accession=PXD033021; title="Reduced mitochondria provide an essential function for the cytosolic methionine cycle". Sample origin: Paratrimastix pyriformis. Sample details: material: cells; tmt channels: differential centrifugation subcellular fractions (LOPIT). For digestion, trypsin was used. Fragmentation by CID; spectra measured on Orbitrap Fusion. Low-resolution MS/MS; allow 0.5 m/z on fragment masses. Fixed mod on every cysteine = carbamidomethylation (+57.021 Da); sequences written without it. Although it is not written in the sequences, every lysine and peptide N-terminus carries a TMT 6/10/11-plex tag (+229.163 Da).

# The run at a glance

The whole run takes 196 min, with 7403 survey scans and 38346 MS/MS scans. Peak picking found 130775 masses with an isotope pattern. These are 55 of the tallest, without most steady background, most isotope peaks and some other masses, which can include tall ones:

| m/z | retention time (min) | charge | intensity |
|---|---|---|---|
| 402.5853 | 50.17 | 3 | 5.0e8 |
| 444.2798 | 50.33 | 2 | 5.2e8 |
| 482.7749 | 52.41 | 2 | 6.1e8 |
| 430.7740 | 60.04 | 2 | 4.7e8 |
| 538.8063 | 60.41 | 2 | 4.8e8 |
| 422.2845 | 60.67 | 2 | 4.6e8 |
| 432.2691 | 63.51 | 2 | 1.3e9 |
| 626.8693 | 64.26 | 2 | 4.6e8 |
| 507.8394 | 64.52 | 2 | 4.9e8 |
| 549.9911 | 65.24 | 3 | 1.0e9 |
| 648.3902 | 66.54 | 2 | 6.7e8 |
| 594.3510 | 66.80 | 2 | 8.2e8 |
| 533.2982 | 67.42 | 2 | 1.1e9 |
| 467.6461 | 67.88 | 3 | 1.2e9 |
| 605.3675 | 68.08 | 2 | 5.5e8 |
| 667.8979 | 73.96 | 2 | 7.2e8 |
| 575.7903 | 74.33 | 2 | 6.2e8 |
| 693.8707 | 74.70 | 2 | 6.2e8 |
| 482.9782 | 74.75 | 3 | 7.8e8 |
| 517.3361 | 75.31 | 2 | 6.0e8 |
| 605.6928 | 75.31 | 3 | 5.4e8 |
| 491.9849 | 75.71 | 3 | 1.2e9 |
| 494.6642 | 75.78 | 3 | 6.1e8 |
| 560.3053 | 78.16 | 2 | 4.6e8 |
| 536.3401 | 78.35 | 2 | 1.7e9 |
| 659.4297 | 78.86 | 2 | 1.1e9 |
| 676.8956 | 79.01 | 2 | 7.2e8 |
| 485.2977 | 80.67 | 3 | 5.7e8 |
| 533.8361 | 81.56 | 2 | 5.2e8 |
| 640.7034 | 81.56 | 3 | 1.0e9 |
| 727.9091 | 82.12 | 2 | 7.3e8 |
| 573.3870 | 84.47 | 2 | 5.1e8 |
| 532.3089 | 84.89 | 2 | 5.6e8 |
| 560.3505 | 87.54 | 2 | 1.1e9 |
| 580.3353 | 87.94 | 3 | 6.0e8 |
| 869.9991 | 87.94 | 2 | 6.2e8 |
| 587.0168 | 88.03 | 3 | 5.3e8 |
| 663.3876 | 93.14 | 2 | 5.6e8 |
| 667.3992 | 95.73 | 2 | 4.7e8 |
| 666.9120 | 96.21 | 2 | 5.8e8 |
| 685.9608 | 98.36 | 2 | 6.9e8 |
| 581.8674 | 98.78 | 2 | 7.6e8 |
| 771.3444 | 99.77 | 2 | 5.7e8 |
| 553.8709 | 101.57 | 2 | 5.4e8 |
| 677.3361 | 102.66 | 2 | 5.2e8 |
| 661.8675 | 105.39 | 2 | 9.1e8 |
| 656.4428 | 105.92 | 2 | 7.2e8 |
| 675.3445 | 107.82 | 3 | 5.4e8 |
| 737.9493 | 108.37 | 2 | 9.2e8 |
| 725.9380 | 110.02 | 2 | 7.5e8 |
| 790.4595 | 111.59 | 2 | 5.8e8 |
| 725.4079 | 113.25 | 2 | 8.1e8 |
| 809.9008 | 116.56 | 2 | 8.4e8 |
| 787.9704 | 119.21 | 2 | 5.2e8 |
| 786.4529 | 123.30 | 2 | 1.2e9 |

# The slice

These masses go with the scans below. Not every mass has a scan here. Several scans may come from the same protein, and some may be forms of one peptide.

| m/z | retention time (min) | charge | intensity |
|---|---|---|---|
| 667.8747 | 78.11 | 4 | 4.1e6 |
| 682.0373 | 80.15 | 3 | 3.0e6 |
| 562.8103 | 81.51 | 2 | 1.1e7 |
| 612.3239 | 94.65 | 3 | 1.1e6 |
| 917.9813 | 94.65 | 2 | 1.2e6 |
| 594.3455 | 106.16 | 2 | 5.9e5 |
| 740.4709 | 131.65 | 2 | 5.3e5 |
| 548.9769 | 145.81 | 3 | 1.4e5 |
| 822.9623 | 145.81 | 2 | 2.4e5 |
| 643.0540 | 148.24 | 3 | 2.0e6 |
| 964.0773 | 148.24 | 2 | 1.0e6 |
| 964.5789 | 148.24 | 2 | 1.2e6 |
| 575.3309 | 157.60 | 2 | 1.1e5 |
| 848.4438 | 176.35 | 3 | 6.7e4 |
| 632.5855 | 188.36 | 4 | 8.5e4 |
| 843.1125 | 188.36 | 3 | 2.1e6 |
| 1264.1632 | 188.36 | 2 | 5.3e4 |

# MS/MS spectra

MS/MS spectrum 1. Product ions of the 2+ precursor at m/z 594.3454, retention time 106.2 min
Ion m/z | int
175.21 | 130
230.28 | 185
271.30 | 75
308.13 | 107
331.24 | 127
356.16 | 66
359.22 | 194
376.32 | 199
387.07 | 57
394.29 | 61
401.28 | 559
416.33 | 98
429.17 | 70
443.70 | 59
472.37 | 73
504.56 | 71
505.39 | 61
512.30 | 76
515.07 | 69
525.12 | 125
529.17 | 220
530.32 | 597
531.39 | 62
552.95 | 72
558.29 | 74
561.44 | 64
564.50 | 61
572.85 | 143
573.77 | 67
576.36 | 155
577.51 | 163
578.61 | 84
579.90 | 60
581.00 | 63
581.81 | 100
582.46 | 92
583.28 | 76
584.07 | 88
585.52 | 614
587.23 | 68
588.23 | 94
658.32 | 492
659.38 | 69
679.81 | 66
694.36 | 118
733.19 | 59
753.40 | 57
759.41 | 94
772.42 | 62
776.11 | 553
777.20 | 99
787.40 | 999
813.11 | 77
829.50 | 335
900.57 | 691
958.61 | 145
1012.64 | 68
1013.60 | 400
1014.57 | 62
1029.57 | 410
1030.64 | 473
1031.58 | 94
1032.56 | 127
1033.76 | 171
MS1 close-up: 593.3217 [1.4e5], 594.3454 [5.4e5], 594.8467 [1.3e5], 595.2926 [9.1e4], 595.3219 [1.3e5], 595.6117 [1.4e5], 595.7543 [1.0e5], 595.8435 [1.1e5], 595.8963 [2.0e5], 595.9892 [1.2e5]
Marked peaks: y1 175.21 | y3 401.28 | y4 530.32 | y6 772.42 | y7 829.50 | b1 359.22 | b2 416.33 | b3 529.17 | b4 658.32 | b5 787.40 | b6 900.57 | b7 1013.60 | a1 331.24 | a5 759.41 | parent-H2O++ 585.52 | y4 M+1 531.39 | b7 M+1 1014.57
Proposed peptides:
1. EGLEELLR	near certain, 99%
Protein: VWFA domain-containing protein (PAPYR_2554, A0ABQ8URM3)

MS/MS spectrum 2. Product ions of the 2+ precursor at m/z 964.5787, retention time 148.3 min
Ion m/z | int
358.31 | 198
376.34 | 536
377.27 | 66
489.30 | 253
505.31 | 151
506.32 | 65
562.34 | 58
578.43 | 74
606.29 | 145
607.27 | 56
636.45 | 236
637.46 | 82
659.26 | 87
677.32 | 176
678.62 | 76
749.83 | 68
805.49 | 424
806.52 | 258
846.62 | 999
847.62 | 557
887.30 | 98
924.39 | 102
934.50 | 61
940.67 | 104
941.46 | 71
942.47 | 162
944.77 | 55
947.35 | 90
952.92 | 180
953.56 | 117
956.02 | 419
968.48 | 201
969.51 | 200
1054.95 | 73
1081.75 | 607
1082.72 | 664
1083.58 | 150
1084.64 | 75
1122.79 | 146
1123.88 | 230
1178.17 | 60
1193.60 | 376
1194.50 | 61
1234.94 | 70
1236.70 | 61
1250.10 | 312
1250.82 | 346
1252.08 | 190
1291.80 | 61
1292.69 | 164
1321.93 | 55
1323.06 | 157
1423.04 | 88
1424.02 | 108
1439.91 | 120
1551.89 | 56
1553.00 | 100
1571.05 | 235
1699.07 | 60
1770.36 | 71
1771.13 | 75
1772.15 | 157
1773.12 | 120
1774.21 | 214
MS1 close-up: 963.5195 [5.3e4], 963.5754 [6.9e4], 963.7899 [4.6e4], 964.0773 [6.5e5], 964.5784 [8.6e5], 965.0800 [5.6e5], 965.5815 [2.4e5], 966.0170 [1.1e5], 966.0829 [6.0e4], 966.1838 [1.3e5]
Marked peaks: y1 376.34 | y2 489.30 | y3 636.45 | y5 846.62 | y7 1122.79 | y8 1250.82 | y9 1321.93 | y10 1423.04 | b1 358.31 | b2 505.31 | b3 606.29 | b4 677.32 | b5 805.49 | b6 968.48 | b7 1081.75 | b9 1291.80 | b11 1551.89 | y11-NH3 1553.00 | a3 578.43 | parent-NH3++ 956.02 | y1 M+1 377.27 | b2 M+1 506.32 | b3 M+1 607.27 | y3 M+1 637.46 | b5 M+1 806.52 | y5 M+1 847.62
Proposed peptides:
1. QFTAQYLPLFIK with an M+1 precursor	near certain, 99%
Protein: Apoptosis inhibitory 5 (PAPYR_4400, A0ABQ8UMG6)

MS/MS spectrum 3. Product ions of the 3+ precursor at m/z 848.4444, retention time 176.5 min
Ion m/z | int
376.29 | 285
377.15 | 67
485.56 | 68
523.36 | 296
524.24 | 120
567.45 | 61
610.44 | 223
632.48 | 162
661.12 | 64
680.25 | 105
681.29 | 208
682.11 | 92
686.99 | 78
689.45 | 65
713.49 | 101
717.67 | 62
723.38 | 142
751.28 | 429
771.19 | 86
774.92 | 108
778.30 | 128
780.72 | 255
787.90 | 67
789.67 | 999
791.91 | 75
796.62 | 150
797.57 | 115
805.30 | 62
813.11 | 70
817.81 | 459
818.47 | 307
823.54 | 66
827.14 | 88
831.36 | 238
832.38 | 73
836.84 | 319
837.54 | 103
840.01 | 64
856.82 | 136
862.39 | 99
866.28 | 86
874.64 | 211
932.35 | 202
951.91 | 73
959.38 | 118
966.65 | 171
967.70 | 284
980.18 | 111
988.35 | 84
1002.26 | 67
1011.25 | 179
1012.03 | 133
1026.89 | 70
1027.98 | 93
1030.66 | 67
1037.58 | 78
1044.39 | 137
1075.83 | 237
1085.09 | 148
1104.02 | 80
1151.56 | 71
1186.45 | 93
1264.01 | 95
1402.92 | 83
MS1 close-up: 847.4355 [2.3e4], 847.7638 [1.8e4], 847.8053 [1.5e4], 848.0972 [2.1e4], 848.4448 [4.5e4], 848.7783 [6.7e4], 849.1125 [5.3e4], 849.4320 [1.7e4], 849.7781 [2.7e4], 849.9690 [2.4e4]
Marked peaks: y1 376.29 | y2 523.36 | y3 610.44 | y5 796.62 | y7 966.65 | b5 805.30 | b12++ 789.67 | b13++ 817.81 | b14++ 874.64 | b15++ 932.35 | b16++ 967.70 | b17++ 1011.25 | b17-H2O++ 1002.26 | b18-H2O++ 1075.83 | y1 M+1 377.15 | y2 M+1 524.24
Proposed peptides:
1. ADELM(+15.99)TMLLDQAGLDASFK	likely, 70%
2. ADELMTM(+15.99)LLDQAGLDASFK	long shot, 20%
These differ only in where the modification sits.
Protein: Apoptosis inhibitory 5 (PAPYR_4400, A0ABQ8UMG6)

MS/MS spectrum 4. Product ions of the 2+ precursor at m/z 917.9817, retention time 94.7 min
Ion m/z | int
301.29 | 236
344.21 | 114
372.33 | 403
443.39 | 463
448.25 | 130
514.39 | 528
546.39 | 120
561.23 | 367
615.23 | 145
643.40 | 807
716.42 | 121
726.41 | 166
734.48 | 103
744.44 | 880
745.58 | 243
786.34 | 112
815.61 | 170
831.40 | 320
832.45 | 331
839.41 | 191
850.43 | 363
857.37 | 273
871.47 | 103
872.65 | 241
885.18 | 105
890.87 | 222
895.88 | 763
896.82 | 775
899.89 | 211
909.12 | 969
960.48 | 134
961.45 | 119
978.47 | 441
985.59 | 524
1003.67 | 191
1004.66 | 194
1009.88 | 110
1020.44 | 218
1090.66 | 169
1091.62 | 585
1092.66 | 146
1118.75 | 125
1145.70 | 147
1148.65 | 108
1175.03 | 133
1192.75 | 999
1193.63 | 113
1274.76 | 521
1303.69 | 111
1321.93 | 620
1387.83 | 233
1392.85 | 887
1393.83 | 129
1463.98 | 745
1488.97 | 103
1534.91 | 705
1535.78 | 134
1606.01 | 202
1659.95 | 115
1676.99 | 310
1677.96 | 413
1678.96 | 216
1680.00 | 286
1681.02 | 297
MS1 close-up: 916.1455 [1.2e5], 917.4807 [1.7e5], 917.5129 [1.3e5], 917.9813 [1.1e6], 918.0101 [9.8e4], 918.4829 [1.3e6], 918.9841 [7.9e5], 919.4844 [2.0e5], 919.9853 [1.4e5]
Marked peaks: y4 448.25 | y5 561.23 | y7 850.43 | y8 978.47 | y9 1091.62 | y9++ 546.39 | y10 1192.75 | y11 1321.93 | y12 1392.85 | y13 1463.98 | y14 1534.91 | b1 301.29 | b2 372.33 | b3 443.39 | b4 514.39 | b5 643.40 | b6 744.44 | b7 857.37 | b8 985.59 | b9 1145.70 | b10 1274.76 | b11 1387.83 | b12 1488.97 | y8-H2O 960.48 | y11-H2O 1303.69 | b6-H2O 726.41 | b7-H2O 839.41 | a2 344.21 | a6 716.42 | parent-H2O++ 909.12 | b6 M+1 745.58 | y9 M+1 1092.66 | y10 M+1 1193.63 | y12 M+1 1393.83 | y14 M+1 1535.78
Proposed peptides:
1. AAAAETLQCELTTAR	near certain, 99%
Protein: RhoGEF domain (PAPYR_6273, A0ABQ8UHZ3)

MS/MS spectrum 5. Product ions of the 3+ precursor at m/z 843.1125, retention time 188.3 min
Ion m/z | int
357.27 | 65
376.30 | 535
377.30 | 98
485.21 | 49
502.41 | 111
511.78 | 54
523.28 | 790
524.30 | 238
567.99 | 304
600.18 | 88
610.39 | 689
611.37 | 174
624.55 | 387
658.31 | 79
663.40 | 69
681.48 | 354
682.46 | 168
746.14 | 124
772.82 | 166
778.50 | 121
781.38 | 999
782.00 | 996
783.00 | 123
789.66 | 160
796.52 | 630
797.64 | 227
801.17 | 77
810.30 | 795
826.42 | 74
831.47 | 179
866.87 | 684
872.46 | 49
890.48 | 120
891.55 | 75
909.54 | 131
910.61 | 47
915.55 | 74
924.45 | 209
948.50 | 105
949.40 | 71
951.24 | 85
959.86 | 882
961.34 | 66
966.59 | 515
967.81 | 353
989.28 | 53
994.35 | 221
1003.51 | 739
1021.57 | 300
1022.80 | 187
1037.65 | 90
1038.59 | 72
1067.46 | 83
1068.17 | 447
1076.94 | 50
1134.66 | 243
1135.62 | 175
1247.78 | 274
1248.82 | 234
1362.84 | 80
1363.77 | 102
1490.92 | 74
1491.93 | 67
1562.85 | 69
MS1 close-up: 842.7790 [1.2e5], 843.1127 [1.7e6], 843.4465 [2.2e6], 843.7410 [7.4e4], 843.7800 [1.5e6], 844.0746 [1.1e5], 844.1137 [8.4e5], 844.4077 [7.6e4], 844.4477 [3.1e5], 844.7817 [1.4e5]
Marked peaks: y1 376.30 | y2 523.28 | y3 610.39 | y4 681.48 | y5 796.52 | y6 909.54 | y7 966.59 | y8 1037.65 | b4 658.31 | b6 890.48 | b7 1021.57 | b8 1134.66 | b8++ 567.99 | b9 1247.78 | b9++ 624.55 | b10 1362.84 | b11 1490.92 | b11++ 746.14 | b12++ 781.38 | b13++ 810.30 | b14++ 866.87 | b15++ 924.45 | b16++ 959.86 | y4-H2O 663.40 | y5-H2O 778.50 | y7-H2O 948.50 | b6-H2O 872.46 | b13-H2O++ 801.17 | y1 M+1 377.30 | y2 M+1 524.30 | y3 M+1 611.37 | y4 M+1 682.46 | y5 M+1 797.64 | y6 M+1 910.61 | y7-H2O M+1 949.40 | y8 M+1 1038.59 | b8 M+1 1135.62 | b9 M+1 1248.82 | b11 M+1 1491.93
Proposed peptides:
1. ADELMTMLLDQAGLDASFK	near certain, 99%
Protein: Apoptosis inhibitory 5 (PAPYR_4400, A0ABQ8UMG6)

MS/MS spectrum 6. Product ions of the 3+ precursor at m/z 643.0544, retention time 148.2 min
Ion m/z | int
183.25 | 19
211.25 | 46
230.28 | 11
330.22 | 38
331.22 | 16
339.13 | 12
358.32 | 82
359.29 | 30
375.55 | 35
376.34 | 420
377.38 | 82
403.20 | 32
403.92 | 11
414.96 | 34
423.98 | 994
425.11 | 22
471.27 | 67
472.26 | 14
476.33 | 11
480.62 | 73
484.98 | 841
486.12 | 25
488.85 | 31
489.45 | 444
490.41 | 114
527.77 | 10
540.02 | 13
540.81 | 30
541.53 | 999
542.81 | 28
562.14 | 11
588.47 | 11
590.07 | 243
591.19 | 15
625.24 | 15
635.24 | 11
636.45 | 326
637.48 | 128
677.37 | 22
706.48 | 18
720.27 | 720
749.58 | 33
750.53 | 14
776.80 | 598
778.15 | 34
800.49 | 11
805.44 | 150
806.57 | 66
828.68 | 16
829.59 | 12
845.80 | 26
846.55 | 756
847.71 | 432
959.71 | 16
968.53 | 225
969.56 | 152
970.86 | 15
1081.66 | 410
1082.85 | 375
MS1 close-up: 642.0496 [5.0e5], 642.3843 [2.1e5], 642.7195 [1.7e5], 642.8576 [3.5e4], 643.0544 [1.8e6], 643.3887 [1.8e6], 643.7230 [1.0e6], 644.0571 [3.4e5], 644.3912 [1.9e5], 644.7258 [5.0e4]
Marked peaks: y1 376.34 | y2 489.45 | y3 636.45 | y4 749.58 | y4++ 375.55 | y5 846.55 | y5++ 423.98 | y6 959.71 | y6++ 480.62 | b4 677.37 | b5 805.44 | b6 968.53 | b6++ 484.98 | b7 1081.66 | b7++ 541.53 | b8++ 590.07 | b10++ 720.27 | b11++ 776.80 | a1 330.22 | b1 or y1-H2O 358.32 | y1 M+1 377.38 | y2 M+1 490.41 | y3 M+1 637.48 | y4 M+1 750.53 | b5 M+1 806.57 | y5 M+1 847.71 | b6 M+1 969.56
Proposed peptides:
1. QFTAQYLPLFIK	near certain, 99%
Protein: Apoptosis inhibitory 5 (PAPYR_4400, A0ABQ8UMG6)

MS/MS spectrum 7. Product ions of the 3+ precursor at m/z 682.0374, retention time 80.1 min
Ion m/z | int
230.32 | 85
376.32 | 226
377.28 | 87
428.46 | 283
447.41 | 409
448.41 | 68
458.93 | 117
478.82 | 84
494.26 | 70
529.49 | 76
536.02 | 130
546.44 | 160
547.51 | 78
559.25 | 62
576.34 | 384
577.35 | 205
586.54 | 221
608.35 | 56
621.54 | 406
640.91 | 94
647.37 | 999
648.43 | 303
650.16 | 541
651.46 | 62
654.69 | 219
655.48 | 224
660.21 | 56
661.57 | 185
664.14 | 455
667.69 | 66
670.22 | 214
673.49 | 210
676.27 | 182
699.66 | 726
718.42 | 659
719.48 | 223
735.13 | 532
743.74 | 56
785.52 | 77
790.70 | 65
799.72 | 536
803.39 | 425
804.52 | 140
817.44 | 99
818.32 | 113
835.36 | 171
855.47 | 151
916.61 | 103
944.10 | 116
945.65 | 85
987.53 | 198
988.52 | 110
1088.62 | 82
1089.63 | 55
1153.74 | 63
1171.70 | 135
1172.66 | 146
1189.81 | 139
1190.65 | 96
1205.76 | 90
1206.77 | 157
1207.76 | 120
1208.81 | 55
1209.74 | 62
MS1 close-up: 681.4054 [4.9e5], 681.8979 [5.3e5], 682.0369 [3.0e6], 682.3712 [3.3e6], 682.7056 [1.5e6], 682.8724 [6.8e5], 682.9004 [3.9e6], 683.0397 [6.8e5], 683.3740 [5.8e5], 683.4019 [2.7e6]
Marked peaks: y1 376.32 | y2 447.41 | y3 576.34 | y4 647.37 | y5 718.42 | y6 855.47 | y6++ 428.46 | y7++ 478.82 | y8++ 529.49 | y10++ 621.54 | b5 803.39 | b6 916.61 | b6++ 458.93 | b7 987.53 | b7++ 494.26 | b8 1088.62 | b10++ 664.14 | b11++ 699.66 | b12++ 735.13 | b13++ 799.72 | b14++ 835.36 | b5-H2O 785.52 | b8-H2O++ 536.02 | b9-H2O++ 586.54 | parent-H2O+++ 676.27 | y2 M+1 448.41 | y4 M+1 648.43 | y5 M+1 719.48 | b5 M+1 804.52 | b7 M+1 988.52 | b8 M+1 1089.63
Proposed peptides:
1. SLEEDLATTHAAEAK	near certain, 99%
Protein: RhoGEF domain (PAPYR_6273, A0ABQ8UHZ3)

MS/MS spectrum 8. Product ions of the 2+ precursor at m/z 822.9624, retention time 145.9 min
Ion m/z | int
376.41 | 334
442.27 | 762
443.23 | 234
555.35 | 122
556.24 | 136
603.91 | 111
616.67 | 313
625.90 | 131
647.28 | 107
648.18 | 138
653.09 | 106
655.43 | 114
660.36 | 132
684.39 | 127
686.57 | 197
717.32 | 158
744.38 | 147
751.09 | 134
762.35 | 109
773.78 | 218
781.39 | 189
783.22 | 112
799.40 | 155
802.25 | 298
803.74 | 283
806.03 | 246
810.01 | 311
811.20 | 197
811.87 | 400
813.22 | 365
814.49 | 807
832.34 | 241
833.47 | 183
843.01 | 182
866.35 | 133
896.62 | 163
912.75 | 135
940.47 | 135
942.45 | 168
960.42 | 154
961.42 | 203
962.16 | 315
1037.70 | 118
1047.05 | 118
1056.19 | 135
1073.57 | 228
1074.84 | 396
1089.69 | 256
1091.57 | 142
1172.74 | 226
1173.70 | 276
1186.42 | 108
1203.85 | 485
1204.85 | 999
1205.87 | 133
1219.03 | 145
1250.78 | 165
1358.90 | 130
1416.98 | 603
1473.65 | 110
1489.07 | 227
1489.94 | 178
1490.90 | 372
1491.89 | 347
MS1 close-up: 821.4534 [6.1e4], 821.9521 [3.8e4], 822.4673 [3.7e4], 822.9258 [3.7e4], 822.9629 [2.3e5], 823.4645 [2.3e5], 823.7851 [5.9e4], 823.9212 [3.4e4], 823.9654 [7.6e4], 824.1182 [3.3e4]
Marked peaks: y7 832.34 | y8 961.42 | y10 1203.85 | b2 442.27 | b3 555.35 | b4 684.39 | b6 960.42 | b7 1073.57 | b8 1172.74 | b6-H2O 942.45 | b2 M+1 443.23
Proposed peptides:
1. PDLEEFLVGQIR	near certain, 99%
Protein: Apoptosis inhibitory 5 (PAPYR_4400, A0ABQ8UMG6)

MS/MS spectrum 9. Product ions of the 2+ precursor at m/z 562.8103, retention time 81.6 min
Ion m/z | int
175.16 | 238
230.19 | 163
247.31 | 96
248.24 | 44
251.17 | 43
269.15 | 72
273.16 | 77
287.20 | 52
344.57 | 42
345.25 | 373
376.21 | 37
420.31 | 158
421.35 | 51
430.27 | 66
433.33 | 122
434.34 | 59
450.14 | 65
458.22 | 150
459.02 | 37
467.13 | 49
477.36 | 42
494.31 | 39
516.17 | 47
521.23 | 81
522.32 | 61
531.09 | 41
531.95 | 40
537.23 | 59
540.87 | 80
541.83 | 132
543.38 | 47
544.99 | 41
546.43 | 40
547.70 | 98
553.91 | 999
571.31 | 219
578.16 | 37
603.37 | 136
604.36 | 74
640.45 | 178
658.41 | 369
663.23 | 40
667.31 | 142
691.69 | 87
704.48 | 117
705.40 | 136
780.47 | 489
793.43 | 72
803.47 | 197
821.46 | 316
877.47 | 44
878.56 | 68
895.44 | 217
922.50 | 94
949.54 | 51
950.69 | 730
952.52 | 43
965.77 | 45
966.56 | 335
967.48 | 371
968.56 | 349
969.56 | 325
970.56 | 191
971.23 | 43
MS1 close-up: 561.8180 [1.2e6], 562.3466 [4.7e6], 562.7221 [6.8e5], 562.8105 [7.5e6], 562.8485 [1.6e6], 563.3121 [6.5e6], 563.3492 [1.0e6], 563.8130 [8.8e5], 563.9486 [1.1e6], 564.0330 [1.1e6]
Marked peaks: y1 175.16 | y3 467.13 | y5 667.31 | y6 780.47 | b1 345.25 | b2 458.22 | b3 571.31 | b4 658.41 | b5 821.46 | b6 950.69 | y2-NH3 287.20 | y3-NH3 450.14 | y4-NH3 537.23 | b4-H2O 640.45 | b5-H2O 803.47 | a2 430.27 | a3 543.38 | a5 793.43 | a6 922.50 | parent-H2O++ 553.91
Proposed peptides:
1. DLLSYER	near certain, 99%
Protein: RhoGEF domain (PAPYR_6273, A0ABQ8UHZ3)

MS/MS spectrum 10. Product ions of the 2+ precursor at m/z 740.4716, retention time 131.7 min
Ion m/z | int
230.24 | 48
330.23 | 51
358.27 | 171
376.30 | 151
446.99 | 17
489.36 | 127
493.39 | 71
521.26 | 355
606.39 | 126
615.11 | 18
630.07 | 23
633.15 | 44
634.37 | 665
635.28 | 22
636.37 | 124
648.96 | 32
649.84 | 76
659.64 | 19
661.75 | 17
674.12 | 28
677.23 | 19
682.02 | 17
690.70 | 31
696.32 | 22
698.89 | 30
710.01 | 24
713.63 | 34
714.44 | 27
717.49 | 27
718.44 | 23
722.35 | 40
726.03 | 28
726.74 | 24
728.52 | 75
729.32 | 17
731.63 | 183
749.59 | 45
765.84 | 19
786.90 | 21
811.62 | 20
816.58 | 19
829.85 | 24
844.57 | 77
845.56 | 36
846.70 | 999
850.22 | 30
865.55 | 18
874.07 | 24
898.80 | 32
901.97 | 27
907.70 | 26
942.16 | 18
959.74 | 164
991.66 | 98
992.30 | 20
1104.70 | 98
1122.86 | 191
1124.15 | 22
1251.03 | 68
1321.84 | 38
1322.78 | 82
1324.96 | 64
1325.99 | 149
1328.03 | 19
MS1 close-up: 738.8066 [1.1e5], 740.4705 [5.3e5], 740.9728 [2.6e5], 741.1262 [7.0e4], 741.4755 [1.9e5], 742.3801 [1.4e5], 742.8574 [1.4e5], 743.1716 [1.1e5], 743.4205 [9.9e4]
Relative to scan 6, this peptide measures about 447.21 Da lighter. Shared peaks include scan 6's y1, y2, y3, y4, y5 and y6. Shifted by that mass: that scan's b5 to 358.27 (b1 here), b6 to 521.26 (b2 here), b7 to 634.37 (b3 here).
Marked peaks: y1 376.30 | y2 489.36 | y3 636.37 | y4 749.59 | y5 846.70 | y6 959.74 | y7 1122.86 | b1 358.27 | b2 521.26 | b3 634.37 | b5 844.57 | b6 991.66 | b7 1104.70 | a1 330.23 | a2 493.39 | a3 606.39 | parent-H2O++ 731.63 | b3 M+1 635.28 | b5 M+1 845.56
Proposed peptides:
1. QYLPLFIK	near certain, 99%
Protein: Apoptosis inhibitory 5 (PAPYR_4400, A0ABQ8UMG6)

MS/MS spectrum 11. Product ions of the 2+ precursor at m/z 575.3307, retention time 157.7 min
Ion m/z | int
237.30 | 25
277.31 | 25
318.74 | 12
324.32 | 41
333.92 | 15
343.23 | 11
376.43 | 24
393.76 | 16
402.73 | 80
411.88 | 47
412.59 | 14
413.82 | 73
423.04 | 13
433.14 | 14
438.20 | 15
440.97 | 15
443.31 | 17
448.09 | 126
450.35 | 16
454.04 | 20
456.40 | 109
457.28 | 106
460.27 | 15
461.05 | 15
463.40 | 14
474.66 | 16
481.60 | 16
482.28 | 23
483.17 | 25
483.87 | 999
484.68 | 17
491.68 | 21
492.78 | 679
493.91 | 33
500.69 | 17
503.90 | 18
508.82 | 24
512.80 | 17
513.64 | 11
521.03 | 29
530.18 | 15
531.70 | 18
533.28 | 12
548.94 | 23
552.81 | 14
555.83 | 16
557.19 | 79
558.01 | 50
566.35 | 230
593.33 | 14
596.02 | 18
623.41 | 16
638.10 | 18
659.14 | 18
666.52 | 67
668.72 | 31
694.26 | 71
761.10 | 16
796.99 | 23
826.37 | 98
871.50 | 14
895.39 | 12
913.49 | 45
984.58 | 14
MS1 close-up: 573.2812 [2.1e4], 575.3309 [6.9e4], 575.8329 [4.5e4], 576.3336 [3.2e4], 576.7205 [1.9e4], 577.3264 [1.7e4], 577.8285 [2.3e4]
Marked peaks: y2 237.30 | y3 324.32 | y4 483.87 | y6 694.26 | b2 456.40 | b4 666.52 | b5 826.37 | b6 913.49 | parent-H2O++ 566.35 | y4 M+1 484.68
Proposed peptides:
1. ILPLCSAF	near certain, 99%
Protein: Gamma-tubulin complex component 2 (PAPYR_7875, A0ABQ8UE88)

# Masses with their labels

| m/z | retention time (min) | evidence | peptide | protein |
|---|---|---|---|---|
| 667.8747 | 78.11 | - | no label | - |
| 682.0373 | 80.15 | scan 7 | SLEEDLATTHAAEAK | RhoGEF domain (A0ABQ8UHZ3) |
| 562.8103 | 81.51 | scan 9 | DLLSYER | RhoGEF domain (A0ABQ8UHZ3) |
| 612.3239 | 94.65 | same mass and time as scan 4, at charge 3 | AAAAETLQCELTTAR | RhoGEF domain (A0ABQ8UHZ3) |
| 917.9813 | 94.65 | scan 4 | AAAAETLQCELTTAR | RhoGEF domain (A0ABQ8UHZ3) |
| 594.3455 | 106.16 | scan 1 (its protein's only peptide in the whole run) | EGLEELLR | VWFA domain-containing protein (A0ABQ8URM3) (rests on one peptide) |
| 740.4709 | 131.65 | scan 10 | QYLPLFIK | Apoptosis inhibitory 5 (A0ABQ8UMG6) |
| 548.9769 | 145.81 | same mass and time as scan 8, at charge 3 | PDLEEFLVGQIR | Apoptosis inhibitory 5 (A0ABQ8UMG6) |
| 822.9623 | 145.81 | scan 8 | PDLEEFLVGQIR | Apoptosis inhibitory 5 (A0ABQ8UMG6) |
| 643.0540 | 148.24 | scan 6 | QFTAQYLPLFIK | Apoptosis inhibitory 5 (A0ABQ8UMG6) |
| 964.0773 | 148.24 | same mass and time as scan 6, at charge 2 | QFTAQYLPLFIK | Apoptosis inhibitory 5 (A0ABQ8UMG6) |
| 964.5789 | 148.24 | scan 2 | QFTAQYLPLFIK with an M+1 precursor | Apoptosis inhibitory 5 (A0ABQ8UMG6) |
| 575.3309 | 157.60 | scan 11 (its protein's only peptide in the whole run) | ILPLCSAF | Gamma-tubulin complex component 2 (A0ABQ8UE88) (rests on one peptide) |
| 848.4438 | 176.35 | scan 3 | ADELM(+15.99)TMLLDQAGLDASFK (site uncertain) | Apoptosis inhibitory 5 (A0ABQ8UMG6) |
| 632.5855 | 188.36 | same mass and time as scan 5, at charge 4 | ADELMTMLLDQAGLDASFK | Apoptosis inhibitory 5 (A0ABQ8UMG6) |
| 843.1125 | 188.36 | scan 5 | ADELMTMLLDQAGLDASFK | Apoptosis inhibitory 5 (A0ABQ8UMG6) |
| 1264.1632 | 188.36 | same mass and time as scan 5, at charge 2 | ADELMTMLLDQAGLDASFK | Apoptosis inhibitory 5 (A0ABQ8UMG6) |

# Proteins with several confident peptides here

- Scans 2, 3, 5, 6, 8 and 10: 4 peptides of Apoptosis inhibitory 5 (PAPYR_4400, A0ABQ8UMG6). These scans cover residues 62-73, 202-213 and 243-261 of its 711 residues.
- Scans 4, 7 and 9: 3 peptides of RhoGEF domain (PAPYR_6273, A0ABQ8UHZ3). These scans cover residues 102-116, 153-167 and 667-673 of its 758 residues.